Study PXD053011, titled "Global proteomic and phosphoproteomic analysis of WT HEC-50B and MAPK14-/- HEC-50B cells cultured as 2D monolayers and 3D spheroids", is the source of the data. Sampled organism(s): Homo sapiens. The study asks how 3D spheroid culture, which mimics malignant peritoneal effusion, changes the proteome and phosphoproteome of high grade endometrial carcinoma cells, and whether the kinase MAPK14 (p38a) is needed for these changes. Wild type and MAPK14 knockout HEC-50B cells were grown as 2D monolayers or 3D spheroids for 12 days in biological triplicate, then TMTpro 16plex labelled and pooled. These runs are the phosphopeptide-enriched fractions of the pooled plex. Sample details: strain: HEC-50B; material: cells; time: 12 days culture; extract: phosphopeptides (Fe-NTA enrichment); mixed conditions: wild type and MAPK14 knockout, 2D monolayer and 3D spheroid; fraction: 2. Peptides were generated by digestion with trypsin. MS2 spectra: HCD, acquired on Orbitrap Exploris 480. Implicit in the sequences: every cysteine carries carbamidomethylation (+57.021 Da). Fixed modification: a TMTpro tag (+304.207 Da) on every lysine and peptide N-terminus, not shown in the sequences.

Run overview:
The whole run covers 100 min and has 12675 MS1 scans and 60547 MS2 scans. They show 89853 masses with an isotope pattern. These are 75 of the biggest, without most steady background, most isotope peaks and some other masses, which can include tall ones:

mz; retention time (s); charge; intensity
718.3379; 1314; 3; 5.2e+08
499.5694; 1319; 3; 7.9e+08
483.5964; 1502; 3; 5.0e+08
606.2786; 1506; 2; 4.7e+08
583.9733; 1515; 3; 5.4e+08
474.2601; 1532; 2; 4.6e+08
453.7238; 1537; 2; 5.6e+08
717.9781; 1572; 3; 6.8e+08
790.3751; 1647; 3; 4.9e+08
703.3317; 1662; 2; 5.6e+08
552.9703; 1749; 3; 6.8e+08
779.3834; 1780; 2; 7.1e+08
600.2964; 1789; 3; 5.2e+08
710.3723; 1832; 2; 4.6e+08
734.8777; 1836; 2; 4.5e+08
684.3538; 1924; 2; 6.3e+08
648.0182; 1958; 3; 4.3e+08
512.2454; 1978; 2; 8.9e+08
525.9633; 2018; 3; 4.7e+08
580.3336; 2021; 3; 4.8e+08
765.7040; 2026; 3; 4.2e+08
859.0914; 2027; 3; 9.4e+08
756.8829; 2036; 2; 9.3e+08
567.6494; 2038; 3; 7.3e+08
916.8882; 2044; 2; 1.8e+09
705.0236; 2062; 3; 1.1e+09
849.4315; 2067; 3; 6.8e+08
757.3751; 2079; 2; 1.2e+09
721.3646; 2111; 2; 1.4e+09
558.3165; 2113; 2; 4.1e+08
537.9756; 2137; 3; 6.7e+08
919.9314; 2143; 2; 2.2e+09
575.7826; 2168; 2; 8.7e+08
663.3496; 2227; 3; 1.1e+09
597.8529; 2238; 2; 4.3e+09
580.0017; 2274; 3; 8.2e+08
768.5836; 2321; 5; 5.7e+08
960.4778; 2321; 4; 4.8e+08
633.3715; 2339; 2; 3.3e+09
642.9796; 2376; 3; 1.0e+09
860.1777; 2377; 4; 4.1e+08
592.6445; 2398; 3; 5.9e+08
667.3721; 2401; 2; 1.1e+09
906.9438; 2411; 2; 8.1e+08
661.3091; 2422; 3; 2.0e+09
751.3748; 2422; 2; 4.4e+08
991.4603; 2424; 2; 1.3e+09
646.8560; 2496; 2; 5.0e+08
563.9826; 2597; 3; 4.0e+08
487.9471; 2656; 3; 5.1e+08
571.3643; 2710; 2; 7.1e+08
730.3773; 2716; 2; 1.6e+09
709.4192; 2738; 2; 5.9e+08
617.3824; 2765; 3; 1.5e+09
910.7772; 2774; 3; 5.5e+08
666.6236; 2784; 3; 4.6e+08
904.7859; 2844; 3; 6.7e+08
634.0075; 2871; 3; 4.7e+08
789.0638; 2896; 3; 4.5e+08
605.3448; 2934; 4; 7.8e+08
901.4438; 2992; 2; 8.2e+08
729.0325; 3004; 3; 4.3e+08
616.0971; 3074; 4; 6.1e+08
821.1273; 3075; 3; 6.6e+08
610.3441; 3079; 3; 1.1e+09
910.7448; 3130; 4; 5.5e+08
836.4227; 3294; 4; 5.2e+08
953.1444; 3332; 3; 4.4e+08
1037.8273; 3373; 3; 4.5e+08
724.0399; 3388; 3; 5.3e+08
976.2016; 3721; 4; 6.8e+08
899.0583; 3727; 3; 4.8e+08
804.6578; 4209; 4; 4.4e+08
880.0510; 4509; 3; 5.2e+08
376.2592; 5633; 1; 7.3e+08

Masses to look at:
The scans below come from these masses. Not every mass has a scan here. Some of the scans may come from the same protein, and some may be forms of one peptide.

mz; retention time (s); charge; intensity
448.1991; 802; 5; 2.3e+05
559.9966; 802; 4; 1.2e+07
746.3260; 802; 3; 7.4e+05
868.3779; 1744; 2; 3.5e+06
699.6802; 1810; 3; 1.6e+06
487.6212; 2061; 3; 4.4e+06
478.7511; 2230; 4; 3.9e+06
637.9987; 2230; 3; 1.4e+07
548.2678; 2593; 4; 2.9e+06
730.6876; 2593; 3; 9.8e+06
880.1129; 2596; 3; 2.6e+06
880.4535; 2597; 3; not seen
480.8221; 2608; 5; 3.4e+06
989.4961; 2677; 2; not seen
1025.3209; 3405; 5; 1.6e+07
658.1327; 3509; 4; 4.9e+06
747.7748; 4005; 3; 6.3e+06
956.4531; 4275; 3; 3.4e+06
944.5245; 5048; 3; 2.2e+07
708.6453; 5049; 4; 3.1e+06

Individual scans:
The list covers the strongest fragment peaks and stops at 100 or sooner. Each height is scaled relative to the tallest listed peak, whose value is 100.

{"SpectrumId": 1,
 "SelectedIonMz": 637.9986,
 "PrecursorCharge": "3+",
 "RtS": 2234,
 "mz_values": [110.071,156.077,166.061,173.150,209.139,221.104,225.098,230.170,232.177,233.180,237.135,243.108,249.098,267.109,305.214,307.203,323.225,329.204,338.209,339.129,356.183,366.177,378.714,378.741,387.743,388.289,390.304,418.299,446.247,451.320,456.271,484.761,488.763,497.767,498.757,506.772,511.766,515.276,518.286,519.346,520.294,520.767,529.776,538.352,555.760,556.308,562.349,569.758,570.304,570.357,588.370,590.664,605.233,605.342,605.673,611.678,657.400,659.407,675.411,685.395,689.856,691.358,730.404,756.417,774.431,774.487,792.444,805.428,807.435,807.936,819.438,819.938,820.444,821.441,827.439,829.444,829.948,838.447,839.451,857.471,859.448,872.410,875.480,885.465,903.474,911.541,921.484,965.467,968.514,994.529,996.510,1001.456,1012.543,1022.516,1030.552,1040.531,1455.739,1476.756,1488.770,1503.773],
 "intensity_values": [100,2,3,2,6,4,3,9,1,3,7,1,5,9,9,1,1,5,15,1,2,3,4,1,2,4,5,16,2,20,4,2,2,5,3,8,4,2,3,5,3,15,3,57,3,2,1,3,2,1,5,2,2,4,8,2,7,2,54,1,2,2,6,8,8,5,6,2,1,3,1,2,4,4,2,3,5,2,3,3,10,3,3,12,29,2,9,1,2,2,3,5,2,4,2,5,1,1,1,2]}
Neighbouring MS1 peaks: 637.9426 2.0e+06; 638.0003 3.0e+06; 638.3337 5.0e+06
What each peak is: immonium H at 110.071, internal-HV-CO at 209.139, internal-HS at 225.098, internal-HV at 237.135, internal-EH-H2O at 249.098, internal-EH at 267.109, cleaved tag at 305.214, y3-H2O^2 at 329.204, y3^2 at 338.209, internal-EHV at 366.177, y4-H2O^2 at 378.741, y4^2 at 387.743, a1 at 390.304, b1 at 418.299, y1 at 451.320, y5^2 at 456.271, b2 at 519.346, b7-H3PO4^2 at 520.767, y2 at 538.352, b7^2 at 569.758, b8-H3PO4^2 at 570.304, b3-H3PO4 at 588.370, p-H3PO4^3 at 605.342, p-H3PO4^3+i at 605.673, y3-H2O at 657.400, b4-H3PO4 at 659.407, y3 at 675.411, b5-H3PO4 at 774.431, b5 at 872.410, b6-H3PO4 at 903.474, y5 at 911.541, b6 at 1001.456, b7-H3PO4 at 1040.531
Rank 1: LTS(ph)ADEHVHSK
Probability: 0.98
From: Centrosomal protein of 170 kDa (CEP170, Q5SW79)

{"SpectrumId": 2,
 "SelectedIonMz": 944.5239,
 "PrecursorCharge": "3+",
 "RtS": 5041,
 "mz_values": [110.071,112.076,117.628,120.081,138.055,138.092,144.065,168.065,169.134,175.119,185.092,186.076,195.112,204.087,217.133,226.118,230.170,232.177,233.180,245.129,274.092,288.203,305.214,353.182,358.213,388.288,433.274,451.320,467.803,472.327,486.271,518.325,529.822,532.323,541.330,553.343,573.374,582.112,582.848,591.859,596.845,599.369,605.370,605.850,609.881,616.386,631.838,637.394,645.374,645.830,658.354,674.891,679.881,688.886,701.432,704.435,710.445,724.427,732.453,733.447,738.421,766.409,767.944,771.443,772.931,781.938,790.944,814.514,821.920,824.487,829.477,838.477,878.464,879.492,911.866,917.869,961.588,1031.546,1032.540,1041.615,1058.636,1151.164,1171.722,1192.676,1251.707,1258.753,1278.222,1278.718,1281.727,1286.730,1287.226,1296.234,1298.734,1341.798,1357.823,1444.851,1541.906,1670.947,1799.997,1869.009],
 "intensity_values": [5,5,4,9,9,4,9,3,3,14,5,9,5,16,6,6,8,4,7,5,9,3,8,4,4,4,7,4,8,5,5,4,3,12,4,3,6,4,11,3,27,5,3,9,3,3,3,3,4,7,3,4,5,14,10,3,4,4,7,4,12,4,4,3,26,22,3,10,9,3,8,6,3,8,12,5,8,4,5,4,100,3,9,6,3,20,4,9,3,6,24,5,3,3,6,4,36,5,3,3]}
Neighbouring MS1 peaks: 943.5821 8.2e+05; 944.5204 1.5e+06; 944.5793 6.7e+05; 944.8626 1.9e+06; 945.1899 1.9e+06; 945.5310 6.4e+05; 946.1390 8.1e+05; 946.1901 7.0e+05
What each peak is: immonium F at 120.081, y1 at 175.119, internal-PS at 185.092, internal-PF-CO at 217.133, internal-PF at 245.129, y2 at 288.203, cleaved tag at 305.214, internal-IPF at 358.213, b1 at 433.274, b3-H3PO4^2 at 467.803, y4 at 472.327, internal-PFLQ at 486.271, y9^2 at 529.822, b4-H3PO4^2 at 532.323, y5 at 573.374, b5-H3PO4^2 at 596.845, b6-H3PO4^2 at 645.374, b5^2 at 645.830, internal-PFLQTA at 658.354, b7-H3PO4^2 at 688.886, y6 at 701.432, b8-H3PO4^2 at 738.421, b9-H3PO4^2 at 781.938, y7 at 814.514, b9-H2O^2 at 821.920, b10-H3PO4^2 at 838.477, b10-H2O^2 at 878.464, p-H3PO4^3 at 911.866, y8 at 961.588, y9-NH3 at 1041.615, y9 at 1058.636, y18-H3PO4^2 at 1151.164, y10 at 1171.722, b5-H3PO4 at 1192.676, y11 at 1258.753, y12 at 1357.823, y13 at 1444.851, y14 at 1541.906, y15 at 1670.947, y16 at 1799.997, y17-H3PO4 at 1869.009
Rank 1: QKS(ph)EEPSVSIPFLQTALLR
Probability: 0.99
From: Centrosomal protein of 170 kDa (CEP170, Q5SW79)

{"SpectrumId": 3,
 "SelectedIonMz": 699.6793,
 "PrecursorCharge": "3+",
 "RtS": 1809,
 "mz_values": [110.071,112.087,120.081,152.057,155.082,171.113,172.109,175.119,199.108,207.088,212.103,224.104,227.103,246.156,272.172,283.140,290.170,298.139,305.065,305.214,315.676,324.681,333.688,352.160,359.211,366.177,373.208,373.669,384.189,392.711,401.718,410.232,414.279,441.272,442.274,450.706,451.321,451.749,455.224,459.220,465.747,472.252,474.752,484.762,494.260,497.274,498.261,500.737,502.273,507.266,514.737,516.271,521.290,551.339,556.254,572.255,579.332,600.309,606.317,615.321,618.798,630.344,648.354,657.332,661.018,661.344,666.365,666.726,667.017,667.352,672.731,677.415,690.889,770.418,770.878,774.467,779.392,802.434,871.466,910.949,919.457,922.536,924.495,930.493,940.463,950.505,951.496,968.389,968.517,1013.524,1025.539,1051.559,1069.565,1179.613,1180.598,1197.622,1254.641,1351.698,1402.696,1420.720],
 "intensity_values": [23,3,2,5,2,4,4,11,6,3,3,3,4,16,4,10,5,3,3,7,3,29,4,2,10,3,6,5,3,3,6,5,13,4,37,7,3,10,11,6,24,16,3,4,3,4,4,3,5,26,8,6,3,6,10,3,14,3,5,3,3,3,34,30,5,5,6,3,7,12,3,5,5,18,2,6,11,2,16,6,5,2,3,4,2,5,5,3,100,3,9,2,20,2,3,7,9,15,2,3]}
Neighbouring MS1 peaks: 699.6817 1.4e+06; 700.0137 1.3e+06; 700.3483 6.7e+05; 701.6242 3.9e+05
What each peak is: immonium H at 110.071, immonium R-NH3 at 112.087, internal-PG at 155.082, internal-LG at 171.113, y1 at 175.119, internal-TP at 199.108, internal-PE at 227.103, y2 at 246.156, internal-PGQ at 283.140, b2^2 at 290.170, internal-PEA at 298.139, internal-HS(ph) at 305.065, cleaved tag at 305.214, b3-H3PO4^2 at 324.681, b4-H3PO4^2 at 373.208, b3^2 at 373.669, internal-PGQT at 384.189, b5-H3PO4^2 at 401.718, a1 at 414.279, b1 at 442.274, b5^2 at 450.706, y4-NH3 at 455.224, b6-H3PO4^2 at 465.747, y4 at 472.252, y9^2 at 484.762, internal-PTLGQ at 497.274, b6^2 at 514.737, b7-H3PO4^2 at 516.271, a2 at 551.339, b7-H2O^2 at 556.254, b2 at 579.332, y5 at 600.309, b9-H3PO4^2 at 615.321, b3-H3PO4 at 648.354, y6 at 657.332, p-H3PO4^3 at 667.017, y13-H2O^2 at 667.352, y7 at 770.418, y15-H3PO4^2 at 779.392, b5-H3PO4 at 802.434, y8 at 871.466, b6-H3PO4 at 930.493, y9-H2O at 950.505, y9-NH3 at 951.496, y9 at 968.517, y10-H2O at 1051.559, y10 at 1069.565, y11-H2O at 1179.613, y11-NH3 at 1180.598, y11 at 1197.622, y12 at 1254.641, y13 at 1351.698, y14-H3PO4 at 1420.720
Rank 1: HHS(ph)PGQTPTLGQPEAR
Probability: 0.99
From: Centrosomal protein of 170 kDa (CEP170, Q5SW79) (or a close relative)

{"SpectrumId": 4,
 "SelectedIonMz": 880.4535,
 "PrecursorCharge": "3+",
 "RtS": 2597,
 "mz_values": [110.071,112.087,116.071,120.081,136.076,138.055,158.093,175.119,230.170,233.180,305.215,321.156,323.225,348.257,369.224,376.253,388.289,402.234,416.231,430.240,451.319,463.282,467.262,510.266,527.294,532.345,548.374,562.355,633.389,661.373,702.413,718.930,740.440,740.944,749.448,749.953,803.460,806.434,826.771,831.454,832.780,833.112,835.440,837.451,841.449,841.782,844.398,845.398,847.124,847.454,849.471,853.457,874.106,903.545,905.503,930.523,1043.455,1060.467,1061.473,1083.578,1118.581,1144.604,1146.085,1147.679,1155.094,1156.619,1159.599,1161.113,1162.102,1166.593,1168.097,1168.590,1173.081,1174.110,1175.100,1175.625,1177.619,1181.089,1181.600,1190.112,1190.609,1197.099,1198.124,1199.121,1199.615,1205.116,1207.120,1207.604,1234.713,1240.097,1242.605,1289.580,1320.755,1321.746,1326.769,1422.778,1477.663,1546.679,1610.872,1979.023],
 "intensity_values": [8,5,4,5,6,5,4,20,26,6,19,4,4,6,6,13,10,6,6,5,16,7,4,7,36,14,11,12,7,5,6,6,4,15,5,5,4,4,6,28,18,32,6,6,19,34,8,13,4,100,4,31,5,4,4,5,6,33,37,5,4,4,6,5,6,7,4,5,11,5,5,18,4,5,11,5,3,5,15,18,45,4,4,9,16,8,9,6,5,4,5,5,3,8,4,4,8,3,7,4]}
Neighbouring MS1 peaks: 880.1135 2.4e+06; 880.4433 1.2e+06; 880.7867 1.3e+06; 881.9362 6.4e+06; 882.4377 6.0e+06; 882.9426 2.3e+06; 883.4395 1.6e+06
What each peak is: immonium R-NH3 at 112.087, y1-NH3 at 158.093, y1 at 175.119, cleaved tag at 305.215, a1 at 348.257, b1 at 376.253, y4 at 430.240, b2 at 463.282, y5-NH3 at 510.266, y5 at 527.294, b3 at 562.355, b4 at 633.389, y10^2 at 661.373, b5-H3PO4 at 702.413, b6-H3PO4 at 831.454, b7-H3PO4 at 930.523, b17-H2O^2 at 1144.604, y8 at 1147.679, y9 at 1234.713, y10 at 1321.746, y11 at 1422.778, y13 at 1610.872, y17-H3PO4 at 1979.023
Rank 1: ASVAS(ph)EVSTTSSTSKPPTGR selected as M+1
Probability: 0.90
From: Centrosomal protein of 170 kDa (CEP170, Q5SW79)

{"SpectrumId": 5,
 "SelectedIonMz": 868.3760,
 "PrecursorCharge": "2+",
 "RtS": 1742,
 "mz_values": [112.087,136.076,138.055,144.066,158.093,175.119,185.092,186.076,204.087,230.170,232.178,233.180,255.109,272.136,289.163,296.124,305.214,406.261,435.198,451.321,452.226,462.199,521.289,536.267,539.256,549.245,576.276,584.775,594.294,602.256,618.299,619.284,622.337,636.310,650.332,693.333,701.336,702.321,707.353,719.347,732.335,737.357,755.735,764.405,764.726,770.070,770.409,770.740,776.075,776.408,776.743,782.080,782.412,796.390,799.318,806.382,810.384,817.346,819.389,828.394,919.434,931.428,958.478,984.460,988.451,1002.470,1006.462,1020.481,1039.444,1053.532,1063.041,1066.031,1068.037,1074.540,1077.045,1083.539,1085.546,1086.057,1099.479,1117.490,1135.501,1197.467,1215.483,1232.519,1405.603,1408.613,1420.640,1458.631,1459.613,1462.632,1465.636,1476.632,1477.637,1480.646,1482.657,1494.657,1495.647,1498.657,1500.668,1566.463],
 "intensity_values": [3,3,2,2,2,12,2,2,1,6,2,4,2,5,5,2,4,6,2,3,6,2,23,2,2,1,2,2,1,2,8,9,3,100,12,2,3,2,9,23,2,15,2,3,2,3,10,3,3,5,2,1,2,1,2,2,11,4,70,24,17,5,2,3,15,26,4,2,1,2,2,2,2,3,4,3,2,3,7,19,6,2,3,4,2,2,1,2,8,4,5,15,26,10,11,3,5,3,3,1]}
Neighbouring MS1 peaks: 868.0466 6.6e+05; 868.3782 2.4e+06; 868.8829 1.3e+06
What each peak is: immonium R-NH3 at 112.087, immonium Y at 136.076, y1-NH3 at 158.093, y1 at 175.119, internal-PS at 185.092, y2-NH3 at 272.136, y2 at 289.163, cleaved tag at 305.214, b1 at 406.261, y3-NH3 at 435.198, y3 at 452.226, internal-PSYN at 462.199, b2 at 521.289, y4 at 539.256, y5-H2O at 618.299, y5-NH3 at 619.284, a3 at 622.337, y5 at 636.310, b3 at 650.332, b4 at 707.353, y6-H3PO4 at 719.347, y6-H2O at 799.318, p-H3PO4^2 at 819.389, b6 at 919.434, y8-H3PO4 at 931.428, y9-H3PO4 at 988.451, b7-H3PO4 at 1002.470, y10-H3PO4 at 1117.490, y10-H2O at 1197.467, y11-H3PO4 at 1232.519
Rank 1: TDEGPDT(ph)PSYNR
Probability: 0.99
From: Centrosomal protein of 170 kDa (CEP170, Q5SW79)

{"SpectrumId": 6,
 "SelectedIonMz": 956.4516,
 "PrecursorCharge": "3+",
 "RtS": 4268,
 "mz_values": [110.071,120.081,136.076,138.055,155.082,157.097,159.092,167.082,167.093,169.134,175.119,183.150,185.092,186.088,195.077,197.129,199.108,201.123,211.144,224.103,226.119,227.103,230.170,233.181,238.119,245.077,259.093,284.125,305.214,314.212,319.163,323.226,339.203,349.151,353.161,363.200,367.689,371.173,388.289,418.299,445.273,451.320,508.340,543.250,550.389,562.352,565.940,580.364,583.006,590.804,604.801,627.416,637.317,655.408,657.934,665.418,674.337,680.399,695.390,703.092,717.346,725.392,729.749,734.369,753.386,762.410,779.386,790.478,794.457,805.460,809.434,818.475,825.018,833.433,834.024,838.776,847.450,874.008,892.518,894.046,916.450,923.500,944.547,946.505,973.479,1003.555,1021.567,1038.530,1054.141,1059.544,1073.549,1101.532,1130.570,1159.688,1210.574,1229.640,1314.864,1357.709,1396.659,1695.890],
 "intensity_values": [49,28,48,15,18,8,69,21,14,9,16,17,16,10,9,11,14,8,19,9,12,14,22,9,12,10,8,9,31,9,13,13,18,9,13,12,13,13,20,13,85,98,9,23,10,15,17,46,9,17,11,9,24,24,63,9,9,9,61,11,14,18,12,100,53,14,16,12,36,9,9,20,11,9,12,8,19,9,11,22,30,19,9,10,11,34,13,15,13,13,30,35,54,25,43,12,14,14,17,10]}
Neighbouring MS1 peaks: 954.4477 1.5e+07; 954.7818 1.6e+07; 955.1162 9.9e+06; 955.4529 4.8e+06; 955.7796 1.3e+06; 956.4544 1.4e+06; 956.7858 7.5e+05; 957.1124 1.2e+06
What each peak is: immonium Y at 136.076, immonium W at 159.092, cleaved tag at 305.214, internal-YGQ at 349.151, internal-PSW-H2O at 353.161, internal-PSW at 371.173, b2-H3PO4 at 445.273, y1 at 451.320, b2 at 543.250, y2-H2O at 562.352, y2 at 580.364, b4-H3PO4 at 655.408, y3 at 695.390, a4 at 725.392, b4 at 753.386, y4 at 794.457, b5-H3PO4 at 818.475, b5 at 916.450, y5 at 923.500, b6 at 973.479, b7-H3PO4 at 1003.555, y6 at 1038.530, b7 at 1101.532, y8 at 1210.574, y9 at 1396.659
Rank 1: GT(ph)PLYGQPSWWGDDEVDEK
Probability: 0.99
From: Centrosomal protein of 170 kDa (CEP170, Q5SW79)

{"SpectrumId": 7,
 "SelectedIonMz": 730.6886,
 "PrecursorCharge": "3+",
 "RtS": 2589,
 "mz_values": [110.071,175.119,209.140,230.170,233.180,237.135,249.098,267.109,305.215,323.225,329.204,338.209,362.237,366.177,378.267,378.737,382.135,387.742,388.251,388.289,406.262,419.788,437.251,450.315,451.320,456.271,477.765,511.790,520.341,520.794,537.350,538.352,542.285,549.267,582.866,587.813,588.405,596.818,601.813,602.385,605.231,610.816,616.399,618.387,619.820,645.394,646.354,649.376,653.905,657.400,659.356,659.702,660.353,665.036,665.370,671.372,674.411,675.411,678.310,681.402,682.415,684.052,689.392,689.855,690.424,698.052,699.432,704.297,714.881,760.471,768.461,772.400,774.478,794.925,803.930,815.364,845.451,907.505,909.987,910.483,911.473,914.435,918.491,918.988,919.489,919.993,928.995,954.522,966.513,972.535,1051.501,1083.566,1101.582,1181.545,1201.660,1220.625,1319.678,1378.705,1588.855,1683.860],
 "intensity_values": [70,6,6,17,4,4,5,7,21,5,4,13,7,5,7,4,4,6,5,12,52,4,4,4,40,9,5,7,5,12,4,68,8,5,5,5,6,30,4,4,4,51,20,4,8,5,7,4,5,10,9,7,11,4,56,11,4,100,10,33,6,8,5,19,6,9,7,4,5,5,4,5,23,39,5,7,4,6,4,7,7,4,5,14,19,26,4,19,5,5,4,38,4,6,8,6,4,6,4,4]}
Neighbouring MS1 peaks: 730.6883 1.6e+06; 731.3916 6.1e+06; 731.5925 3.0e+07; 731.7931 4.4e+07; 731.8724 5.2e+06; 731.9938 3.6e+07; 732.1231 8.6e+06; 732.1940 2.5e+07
Relative to scan 1, the neutral mass is about 278.07 Da heavier. The peaks in common include that scan's y1, y2, y3, y3^2, y4^2 and y5^2.
What each peak is: immonium H at 110.071, cleaved tag at 305.215, y3-H2O^2 at 329.204, y3^2 at 338.209, internal-EHV at 366.177, a1 at 378.267, y4-H2O^2 at 378.737, internal-DEH at 382.135, y4^2 at 387.742, b1 at 406.262, y1 at 451.320, y5^2 at 456.271, y6-H2O^2 at 511.790, y2-H2O at 520.341, y6^2 at 520.794, y2 at 538.352, a3 at 588.405, b3 at 616.399, y3-H2O at 657.400, y3 at 675.411, b4-H3PO4 at 699.432, y4 at 774.478, b8-H3PO4 at 1181.545
Rank 1: TPLT(ph)S(ph)ADEHVHSK
Probability: 0.99
From: Centrosomal protein of 170 kDa (CEP170, Q5SW79)

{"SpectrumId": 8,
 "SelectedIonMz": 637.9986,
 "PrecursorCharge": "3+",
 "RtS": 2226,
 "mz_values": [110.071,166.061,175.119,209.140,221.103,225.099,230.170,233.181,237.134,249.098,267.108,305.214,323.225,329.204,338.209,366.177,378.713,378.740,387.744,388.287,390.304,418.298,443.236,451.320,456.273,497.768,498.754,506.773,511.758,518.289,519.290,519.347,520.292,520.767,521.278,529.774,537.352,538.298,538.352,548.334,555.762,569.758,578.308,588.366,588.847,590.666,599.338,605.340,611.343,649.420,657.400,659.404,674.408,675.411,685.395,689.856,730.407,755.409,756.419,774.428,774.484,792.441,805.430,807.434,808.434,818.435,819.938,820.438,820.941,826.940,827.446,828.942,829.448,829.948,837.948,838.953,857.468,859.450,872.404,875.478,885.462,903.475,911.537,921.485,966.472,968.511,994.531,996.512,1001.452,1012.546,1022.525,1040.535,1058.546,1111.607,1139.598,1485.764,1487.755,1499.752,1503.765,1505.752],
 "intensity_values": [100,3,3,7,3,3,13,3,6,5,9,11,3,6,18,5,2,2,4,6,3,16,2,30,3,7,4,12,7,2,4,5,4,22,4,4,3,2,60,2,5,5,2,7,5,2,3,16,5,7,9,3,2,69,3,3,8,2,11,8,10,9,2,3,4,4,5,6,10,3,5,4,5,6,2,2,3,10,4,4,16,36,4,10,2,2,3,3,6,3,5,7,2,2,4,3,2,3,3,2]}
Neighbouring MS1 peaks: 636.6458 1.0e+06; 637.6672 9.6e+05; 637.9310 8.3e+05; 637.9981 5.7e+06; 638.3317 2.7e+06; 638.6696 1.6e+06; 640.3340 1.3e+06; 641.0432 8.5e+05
The same precursor as scan 1 and at about the same time. The peaks in common include scan 1's b7^2, y1, y2, y3, y3^2, y4^2, y5 and y5^2.
What each peak is: immonium H at 110.071, internal-HV-CO at 209.140, internal-HS at 225.099, internal-HV at 237.134, internal-EH-H2O at 249.098, internal-EH at 267.108, cleaved tag at 305.214, y3-H2O^2 at 329.204, y3^2 at 338.209, internal-EHV at 366.177, y4-H2O^2 at 378.740, y4^2 at 387.744, a1 at 390.304, b1 at 418.298, y1 at 451.320, y5^2 at 456.273, b2 at 519.347, b7-H3PO4^2 at 520.767, y2 at 538.352, b7^2 at 569.758, y7^2 at 578.308, b3-H3PO4 at 588.366, p-H3PO4^3 at 605.340, y3-H2O at 657.400, b4-H3PO4 at 659.404, y3 at 675.411, b5-H3PO4 at 774.428, y4 at 774.484, b5 at 872.404, b6-H3PO4 at 903.475, y5 at 911.537, b6 at 1001.452, b7-H3PO4 at 1040.535, b8-H3PO4 at 1139.598
Rank 1: LTS(ph)ADEHVHSK
Probability: 0.98
From: Centrosomal protein of 170 kDa (CEP170, Q5SW79)

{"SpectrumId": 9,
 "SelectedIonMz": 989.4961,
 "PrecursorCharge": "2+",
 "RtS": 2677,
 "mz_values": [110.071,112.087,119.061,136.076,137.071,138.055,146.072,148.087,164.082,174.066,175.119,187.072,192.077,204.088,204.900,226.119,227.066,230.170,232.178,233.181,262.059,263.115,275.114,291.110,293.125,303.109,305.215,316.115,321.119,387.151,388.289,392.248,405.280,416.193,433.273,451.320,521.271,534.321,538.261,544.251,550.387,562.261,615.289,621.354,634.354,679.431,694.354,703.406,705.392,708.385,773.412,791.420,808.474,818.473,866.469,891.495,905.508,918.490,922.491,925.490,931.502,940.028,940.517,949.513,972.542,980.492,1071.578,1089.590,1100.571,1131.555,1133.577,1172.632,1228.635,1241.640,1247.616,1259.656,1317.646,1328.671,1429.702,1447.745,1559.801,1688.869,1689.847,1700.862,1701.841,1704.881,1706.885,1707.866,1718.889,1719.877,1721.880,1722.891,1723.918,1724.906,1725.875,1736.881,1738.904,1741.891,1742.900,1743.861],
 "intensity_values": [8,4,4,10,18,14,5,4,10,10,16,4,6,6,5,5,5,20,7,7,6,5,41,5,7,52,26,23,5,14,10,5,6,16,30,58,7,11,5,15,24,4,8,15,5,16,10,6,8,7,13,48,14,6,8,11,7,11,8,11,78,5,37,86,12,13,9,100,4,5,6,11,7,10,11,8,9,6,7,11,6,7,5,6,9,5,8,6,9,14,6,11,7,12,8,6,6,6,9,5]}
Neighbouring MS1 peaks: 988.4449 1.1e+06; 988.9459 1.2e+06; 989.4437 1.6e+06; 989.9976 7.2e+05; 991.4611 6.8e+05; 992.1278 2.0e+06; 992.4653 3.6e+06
What each peak is: immonium R-NH3 at 112.087, y1 at 175.119, cleaved tag at 305.215, a1 at 405.280, b1 at 433.273, y5 at 521.271, b2 at 534.321, b3 at 621.354, y6 at 634.354, y7 at 705.392, b4 at 708.385, b5-H3PO4 at 791.420, y8 at 818.473, y9 at 905.508, p-H3PO4^2 at 940.517, p-H2O^2 at 980.492, y11-H2O at 1071.578, y11 at 1089.590, y12-H3PO4 at 1172.632, y13-H3PO4 at 1259.656, y15-H3PO4 at 1447.745
Rank 1: QTSST(ph)PSSLALTSASR
Probability: 0.98
From: Centrosomal protein of 170 kDa (CEP170, Q5SW79)

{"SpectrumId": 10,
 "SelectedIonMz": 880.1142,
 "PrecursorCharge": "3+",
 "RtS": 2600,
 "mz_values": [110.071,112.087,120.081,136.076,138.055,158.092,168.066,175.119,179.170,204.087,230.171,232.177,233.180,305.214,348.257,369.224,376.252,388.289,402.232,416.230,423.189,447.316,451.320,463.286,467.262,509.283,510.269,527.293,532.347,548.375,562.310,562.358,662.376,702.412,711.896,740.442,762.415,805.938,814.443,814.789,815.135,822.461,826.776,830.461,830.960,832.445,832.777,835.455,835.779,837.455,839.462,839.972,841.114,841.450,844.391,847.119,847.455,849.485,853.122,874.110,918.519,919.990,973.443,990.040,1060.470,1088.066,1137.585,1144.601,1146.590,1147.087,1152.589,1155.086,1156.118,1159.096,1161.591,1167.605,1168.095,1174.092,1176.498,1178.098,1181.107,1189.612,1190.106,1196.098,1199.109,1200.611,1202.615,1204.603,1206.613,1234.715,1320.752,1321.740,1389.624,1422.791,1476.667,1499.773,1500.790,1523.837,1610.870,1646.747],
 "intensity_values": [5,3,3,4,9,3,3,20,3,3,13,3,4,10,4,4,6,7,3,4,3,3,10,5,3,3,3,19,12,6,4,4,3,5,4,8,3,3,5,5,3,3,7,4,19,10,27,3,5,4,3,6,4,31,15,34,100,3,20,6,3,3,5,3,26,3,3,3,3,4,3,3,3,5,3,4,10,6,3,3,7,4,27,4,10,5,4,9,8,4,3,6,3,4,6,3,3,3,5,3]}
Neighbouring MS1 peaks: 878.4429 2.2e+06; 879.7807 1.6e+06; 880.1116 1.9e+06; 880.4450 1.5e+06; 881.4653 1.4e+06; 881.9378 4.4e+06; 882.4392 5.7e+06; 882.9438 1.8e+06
What each peak is: immonium R-NH3 at 112.087, y1-NH3 at 158.092, y1 at 175.119, cleaved tag at 305.214, a1 at 348.257, b1 at 376.252, b2 at 463.286, y5-H2O at 509.283, y5-NH3 at 510.269, y5 at 527.293, b3 at 562.358, b5-H3PO4 at 702.412, y11^2 at 711.896, y12^2 at 762.415, y13^2 at 805.938, y15^2 at 919.990, b17-H2O^2 at 1144.601, y9 at 1234.715, y10 at 1321.740, y11 at 1422.791, y12 at 1523.837, y13 at 1610.870
Rank 1: ASVAS(ph)EVSTTSSTSKPPTGR
Probability: 0.90
From: Centrosomal protein of 170 kDa (CEP170, Q5SW79)

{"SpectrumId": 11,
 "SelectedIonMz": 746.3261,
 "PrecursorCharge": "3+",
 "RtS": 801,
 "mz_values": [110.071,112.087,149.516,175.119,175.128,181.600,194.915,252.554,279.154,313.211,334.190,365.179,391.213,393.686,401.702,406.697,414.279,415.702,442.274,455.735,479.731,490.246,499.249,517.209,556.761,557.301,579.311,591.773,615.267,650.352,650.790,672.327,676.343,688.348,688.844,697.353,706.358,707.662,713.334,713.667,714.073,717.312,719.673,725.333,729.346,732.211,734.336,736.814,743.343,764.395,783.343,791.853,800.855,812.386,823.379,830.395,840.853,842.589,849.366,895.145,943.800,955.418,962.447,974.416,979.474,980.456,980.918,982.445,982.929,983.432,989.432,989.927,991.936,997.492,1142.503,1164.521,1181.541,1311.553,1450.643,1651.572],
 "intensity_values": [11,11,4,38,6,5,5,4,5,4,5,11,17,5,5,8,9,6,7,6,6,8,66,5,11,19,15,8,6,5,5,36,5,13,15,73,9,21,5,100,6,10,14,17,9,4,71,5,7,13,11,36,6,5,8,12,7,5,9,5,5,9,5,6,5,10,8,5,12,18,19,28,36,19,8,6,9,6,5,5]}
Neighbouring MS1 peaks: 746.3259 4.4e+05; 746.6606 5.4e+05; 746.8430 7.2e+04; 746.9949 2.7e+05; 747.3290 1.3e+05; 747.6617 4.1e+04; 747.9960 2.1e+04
What each peak is: immonium H at 110.071, immonium R-NH3 at 112.087, y1 at 175.119, b2^2 at 279.154, y2-H2O at 313.211, y6^2 at 334.190, b4^2 at 365.179, y7^2 at 391.213, b5-H2O^2 at 406.697, a1 at 414.279, b5^2 at 415.702, b1 at 442.274, y8^2 at 455.735, b6^2 at 479.731, y9-H2O^2 at 490.246, y9^2 at 499.249, y10^2 at 556.761, b2 at 557.301, y5-NH3 at 579.311, b9-H3PO4^2 at 615.267, y6-NH3 at 650.352, b3 at 672.327, p-H3PO4^3 at 713.667, b4 at 729.346, y14-H3PO4^2 at 734.336, b11-H3PO4^2 at 736.814, y7-NH3 at 764.395, y15-H3PO4^2 at 791.853, b5-H2O at 812.386, b5 at 830.395, y16-H3PO4^2 at 849.366, y9-H2O at 979.474, y9 at 997.492, b8-H3PO4 at 1142.503, y11-H3PO4 at 1181.541
Rank 1: HDDGTQS(ph)DSENAGAHRR
Probability: 0.95
From: Centrosomal protein of 170 kDa (CEP170, Q5SW79)

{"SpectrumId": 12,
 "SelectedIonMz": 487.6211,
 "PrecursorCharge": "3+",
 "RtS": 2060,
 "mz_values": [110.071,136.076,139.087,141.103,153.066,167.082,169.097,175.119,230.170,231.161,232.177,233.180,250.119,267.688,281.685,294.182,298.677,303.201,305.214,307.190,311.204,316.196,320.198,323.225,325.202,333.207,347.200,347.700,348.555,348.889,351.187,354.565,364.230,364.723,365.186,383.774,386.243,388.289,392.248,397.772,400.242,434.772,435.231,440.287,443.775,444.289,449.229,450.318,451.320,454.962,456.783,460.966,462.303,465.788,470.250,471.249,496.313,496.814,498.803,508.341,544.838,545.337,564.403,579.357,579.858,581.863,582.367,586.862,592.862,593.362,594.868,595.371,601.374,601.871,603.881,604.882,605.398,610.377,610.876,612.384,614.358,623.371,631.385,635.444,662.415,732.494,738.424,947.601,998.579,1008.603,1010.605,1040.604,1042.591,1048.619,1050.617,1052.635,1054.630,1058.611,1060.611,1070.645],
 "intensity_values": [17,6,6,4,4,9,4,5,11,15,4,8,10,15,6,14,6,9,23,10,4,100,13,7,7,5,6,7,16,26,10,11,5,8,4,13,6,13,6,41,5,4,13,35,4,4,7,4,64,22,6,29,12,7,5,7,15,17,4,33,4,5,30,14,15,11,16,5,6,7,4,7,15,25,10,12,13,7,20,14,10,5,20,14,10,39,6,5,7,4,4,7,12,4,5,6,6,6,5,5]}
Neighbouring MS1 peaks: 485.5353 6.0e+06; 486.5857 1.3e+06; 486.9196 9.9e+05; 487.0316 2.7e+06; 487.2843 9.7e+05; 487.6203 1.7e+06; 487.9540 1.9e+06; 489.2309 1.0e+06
What each peak is: b1^2 at 231.161, b2^2 at 281.685, cleaved tag at 305.214, b3-H3PO4^2 at 316.196, b4-H3PO4^2 at 364.723, b3^2 at 365.186, b5-H3PO4^2 at 400.242, b5^2 at 449.229, y1 at 451.320, p-H3PO4^3 at 454.962, b6-H3PO4^2 at 456.783, b2-NH3 at 545.337, y2 at 564.403, b3-H3PO4 at 631.385, y3 at 635.444, y4 at 732.494
Rank 1: RTS(ph)PALK
Probability: 0.99
From: Centrosomal protein of 170 kDa (CEP170, Q5SW79)

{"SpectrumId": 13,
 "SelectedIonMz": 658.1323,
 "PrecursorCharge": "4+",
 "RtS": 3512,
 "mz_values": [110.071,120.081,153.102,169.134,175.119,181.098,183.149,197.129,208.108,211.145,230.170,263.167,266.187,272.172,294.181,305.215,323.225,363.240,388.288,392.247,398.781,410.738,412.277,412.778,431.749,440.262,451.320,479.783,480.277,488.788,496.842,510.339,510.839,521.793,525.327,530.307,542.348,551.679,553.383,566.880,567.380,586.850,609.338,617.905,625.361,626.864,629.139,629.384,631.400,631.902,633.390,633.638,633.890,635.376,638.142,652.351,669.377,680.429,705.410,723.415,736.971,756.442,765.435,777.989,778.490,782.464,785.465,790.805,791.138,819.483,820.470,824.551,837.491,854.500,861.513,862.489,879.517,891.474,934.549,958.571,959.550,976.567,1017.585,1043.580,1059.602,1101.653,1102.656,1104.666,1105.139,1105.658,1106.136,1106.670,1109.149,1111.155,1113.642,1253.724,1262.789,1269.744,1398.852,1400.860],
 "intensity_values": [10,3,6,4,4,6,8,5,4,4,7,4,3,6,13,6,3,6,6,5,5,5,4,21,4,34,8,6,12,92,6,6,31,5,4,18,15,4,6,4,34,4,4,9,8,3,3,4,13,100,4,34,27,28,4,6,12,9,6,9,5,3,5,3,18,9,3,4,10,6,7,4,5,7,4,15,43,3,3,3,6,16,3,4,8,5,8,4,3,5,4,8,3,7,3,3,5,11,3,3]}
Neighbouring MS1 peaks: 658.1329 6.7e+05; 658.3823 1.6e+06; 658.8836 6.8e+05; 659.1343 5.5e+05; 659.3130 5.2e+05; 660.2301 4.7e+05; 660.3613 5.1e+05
What each peak is: internal-PV-CO at 169.134, y1 at 175.119, internal-PL-CO at 183.149, internal-PV at 197.129, internal-PL at 211.145, y4^2 at 263.167, y2 at 272.172, cleaved tag at 305.215, b1 at 392.247, b2^2 at 412.778, y8-NH3^2 at 431.749, y8^2 at 440.262, y9-H2O^2 at 479.783, y9-NH3^2 at 480.277, y9^2 at 488.788, b4^2 at 510.839, y4 at 525.327, y10-H3PO4^2 at 530.307, b5^2 at 567.380, y11-H3PO4^2 at 586.850, b6^2 at 631.902, p-H3PO4^4 at 633.638, p-H3PO4^4+i at 633.890, y12-H3PO4^2 at 635.376, y6-NH3 at 652.351, y6 at 669.377, b7^2 at 680.429, b8^2 at 736.971, y14-H3PO4^2 at 756.442, y7-NH3 at 765.435, b9-H3PO4^2 at 778.490, y7 at 782.464, b2 at 824.551, y16-H3PO4^2 at 854.500, y8-H2O at 861.513, y8-NH3 at 862.489, y8 at 879.517, y9-NH3 at 959.550, y9 at 976.567, y10-H3PO4 at 1059.602, b6 at 1262.789, y12-H3PO4 at 1269.744
Rank 1: SKPVLEPLT(ph)PPLGSPRPR
Probability: 0.99
From: Pleckstrin homology domain-containing family G member 2 (PLEKHG2, Q9H7P9)

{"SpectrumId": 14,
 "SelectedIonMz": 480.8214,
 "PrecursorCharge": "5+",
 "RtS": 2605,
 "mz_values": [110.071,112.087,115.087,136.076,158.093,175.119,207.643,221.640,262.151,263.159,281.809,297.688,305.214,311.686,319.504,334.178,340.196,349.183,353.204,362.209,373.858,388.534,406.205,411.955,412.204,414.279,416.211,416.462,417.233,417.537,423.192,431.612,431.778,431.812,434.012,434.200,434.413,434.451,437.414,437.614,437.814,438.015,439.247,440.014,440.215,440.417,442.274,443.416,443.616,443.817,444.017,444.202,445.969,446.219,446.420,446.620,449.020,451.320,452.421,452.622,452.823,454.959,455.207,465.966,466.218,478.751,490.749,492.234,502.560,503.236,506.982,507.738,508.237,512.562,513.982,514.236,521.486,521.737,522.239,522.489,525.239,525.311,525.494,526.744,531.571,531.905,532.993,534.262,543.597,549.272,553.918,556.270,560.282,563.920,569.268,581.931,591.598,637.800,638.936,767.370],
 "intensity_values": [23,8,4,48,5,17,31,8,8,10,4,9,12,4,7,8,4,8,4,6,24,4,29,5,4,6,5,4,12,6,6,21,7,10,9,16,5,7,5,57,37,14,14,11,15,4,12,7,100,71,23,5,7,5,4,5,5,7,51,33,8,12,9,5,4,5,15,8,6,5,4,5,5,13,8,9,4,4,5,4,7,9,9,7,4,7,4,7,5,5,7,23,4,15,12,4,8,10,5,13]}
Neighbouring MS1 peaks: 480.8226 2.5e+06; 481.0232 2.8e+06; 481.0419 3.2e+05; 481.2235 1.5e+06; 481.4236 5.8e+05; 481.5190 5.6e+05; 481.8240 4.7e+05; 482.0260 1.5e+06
What each peak is: -
Rank 1: unidentified

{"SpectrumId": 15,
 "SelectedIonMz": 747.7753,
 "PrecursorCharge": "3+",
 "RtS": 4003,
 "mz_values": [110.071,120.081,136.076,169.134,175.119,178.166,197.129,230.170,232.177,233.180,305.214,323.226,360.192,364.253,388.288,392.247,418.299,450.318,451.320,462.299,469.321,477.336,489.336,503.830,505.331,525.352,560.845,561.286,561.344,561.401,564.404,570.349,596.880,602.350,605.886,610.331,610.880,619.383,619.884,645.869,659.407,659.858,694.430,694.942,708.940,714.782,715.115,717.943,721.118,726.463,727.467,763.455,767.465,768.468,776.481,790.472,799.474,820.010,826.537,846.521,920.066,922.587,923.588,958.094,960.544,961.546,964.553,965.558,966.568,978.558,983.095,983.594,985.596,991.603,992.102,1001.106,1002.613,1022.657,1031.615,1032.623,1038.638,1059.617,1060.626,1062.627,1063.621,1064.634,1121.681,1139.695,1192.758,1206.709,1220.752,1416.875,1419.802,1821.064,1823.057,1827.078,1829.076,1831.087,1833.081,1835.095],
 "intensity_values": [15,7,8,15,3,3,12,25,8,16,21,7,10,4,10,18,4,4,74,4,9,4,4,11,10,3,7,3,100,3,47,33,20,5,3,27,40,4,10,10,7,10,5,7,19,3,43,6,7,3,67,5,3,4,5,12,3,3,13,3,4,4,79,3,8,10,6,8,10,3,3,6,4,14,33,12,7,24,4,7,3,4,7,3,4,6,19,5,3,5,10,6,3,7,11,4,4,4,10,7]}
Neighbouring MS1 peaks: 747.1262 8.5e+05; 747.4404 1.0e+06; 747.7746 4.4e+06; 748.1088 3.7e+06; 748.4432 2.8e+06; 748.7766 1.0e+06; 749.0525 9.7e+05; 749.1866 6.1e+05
What each peak is: immonium Y at 136.076, internal-VP-CO at 169.134, internal-VP at 197.129, cleaved tag at 305.214, internal-PVY at 360.192, a1 at 364.253, b1 at 392.247, y1 at 451.320, y5^2 at 462.299, b3^2 at 469.321, a2 at 477.336, b4-H3PO4^2 at 503.830, b2 at 505.331, b5-H3PO4^2 at 561.344, y2 at 564.404, b5^2 at 610.331, b6-H3PO4^2 at 610.880, b7-H3PO4^2 at 659.407, b8-H3PO4^2 at 708.940, p-H3PO4^3 at 715.115, y3 at 727.467, b9-H3PO4^2 at 790.472, y9-H3PO4^2 at 820.010, y4 at 826.537, y5 at 923.588, y6 at 1022.657, b5-H3PO4 at 1121.681, y8-H3PO4 at 1206.709, b6-H3PO4 at 1220.752, b8-H3PO4 at 1416.875
Rank 1: SIKS(ph)DVPVYLK
Probability: 0.99
From: Centrosomal protein of 170 kDa (CEP170, Q5SW79)

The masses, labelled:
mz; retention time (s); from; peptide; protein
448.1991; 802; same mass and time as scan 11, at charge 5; HDDGTQS(ph)DSENAGAHRR; CEP170
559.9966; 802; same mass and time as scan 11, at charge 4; HDDGTQS(ph)DSENAGAHRR; CEP170
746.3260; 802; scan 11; HDDGTQS(ph)DSENAGAHRR; CEP170
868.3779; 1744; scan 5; TDEGPDT(ph)PSYNR; CEP170
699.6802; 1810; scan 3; HHS(ph)PGQTPTLGQPEAR; CEP170 (or a close relative)
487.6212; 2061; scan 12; RTS(ph)PALK; CEP170
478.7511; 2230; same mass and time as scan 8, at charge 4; LTS(ph)ADEHVHSK; CEP170
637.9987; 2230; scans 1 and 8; LTS(ph)ADEHVHSK; CEP170
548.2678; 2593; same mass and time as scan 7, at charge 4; TPLT(ph)S(ph)ADEHVHSK; CEP170
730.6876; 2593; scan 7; TPLT(ph)S(ph)ADEHVHSK; CEP170
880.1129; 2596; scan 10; ASVAS(ph)EVSTTSSTSKPPTGR; CEP170
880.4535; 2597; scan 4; ASVAS(ph)EVSTTSSTSKPPTGR selected as M+1; CEP170
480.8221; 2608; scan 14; unknown; -
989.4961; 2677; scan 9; QTSST(ph)PSSLALTSASR; CEP170
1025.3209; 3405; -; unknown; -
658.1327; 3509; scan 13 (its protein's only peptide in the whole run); SKPVLEPLT(ph)PPLGSPRPR; PLEKHG2 (rests on one peptide)
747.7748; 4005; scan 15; SIKS(ph)DVPVYLK; CEP170
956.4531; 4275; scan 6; GT(ph)PLYGQPSWWGDDEVDEK; CEP170
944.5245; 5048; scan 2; QKS(ph)EEPSVSIPFLQTALLR; CEP170
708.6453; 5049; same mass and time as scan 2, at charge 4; QKS(ph)EEPSVSIPFLQTALLR; CEP170

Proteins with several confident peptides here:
- Scans 1, 2, 3, 4, 5, 6, 7, 8, 9, 10, 11, 12 and 15: 11 peptides of Centrosomal protein of 170 kDa (CEP170, Q5SW79). These scans cover residues 173-191, 356-366, 373-389, 444-462, 859-874, 914-925, 1055-1067, 1122-1141, 1258-1264 and 1527-1542 of its 1584 residues. 1 of the peptides could also come from a close relative.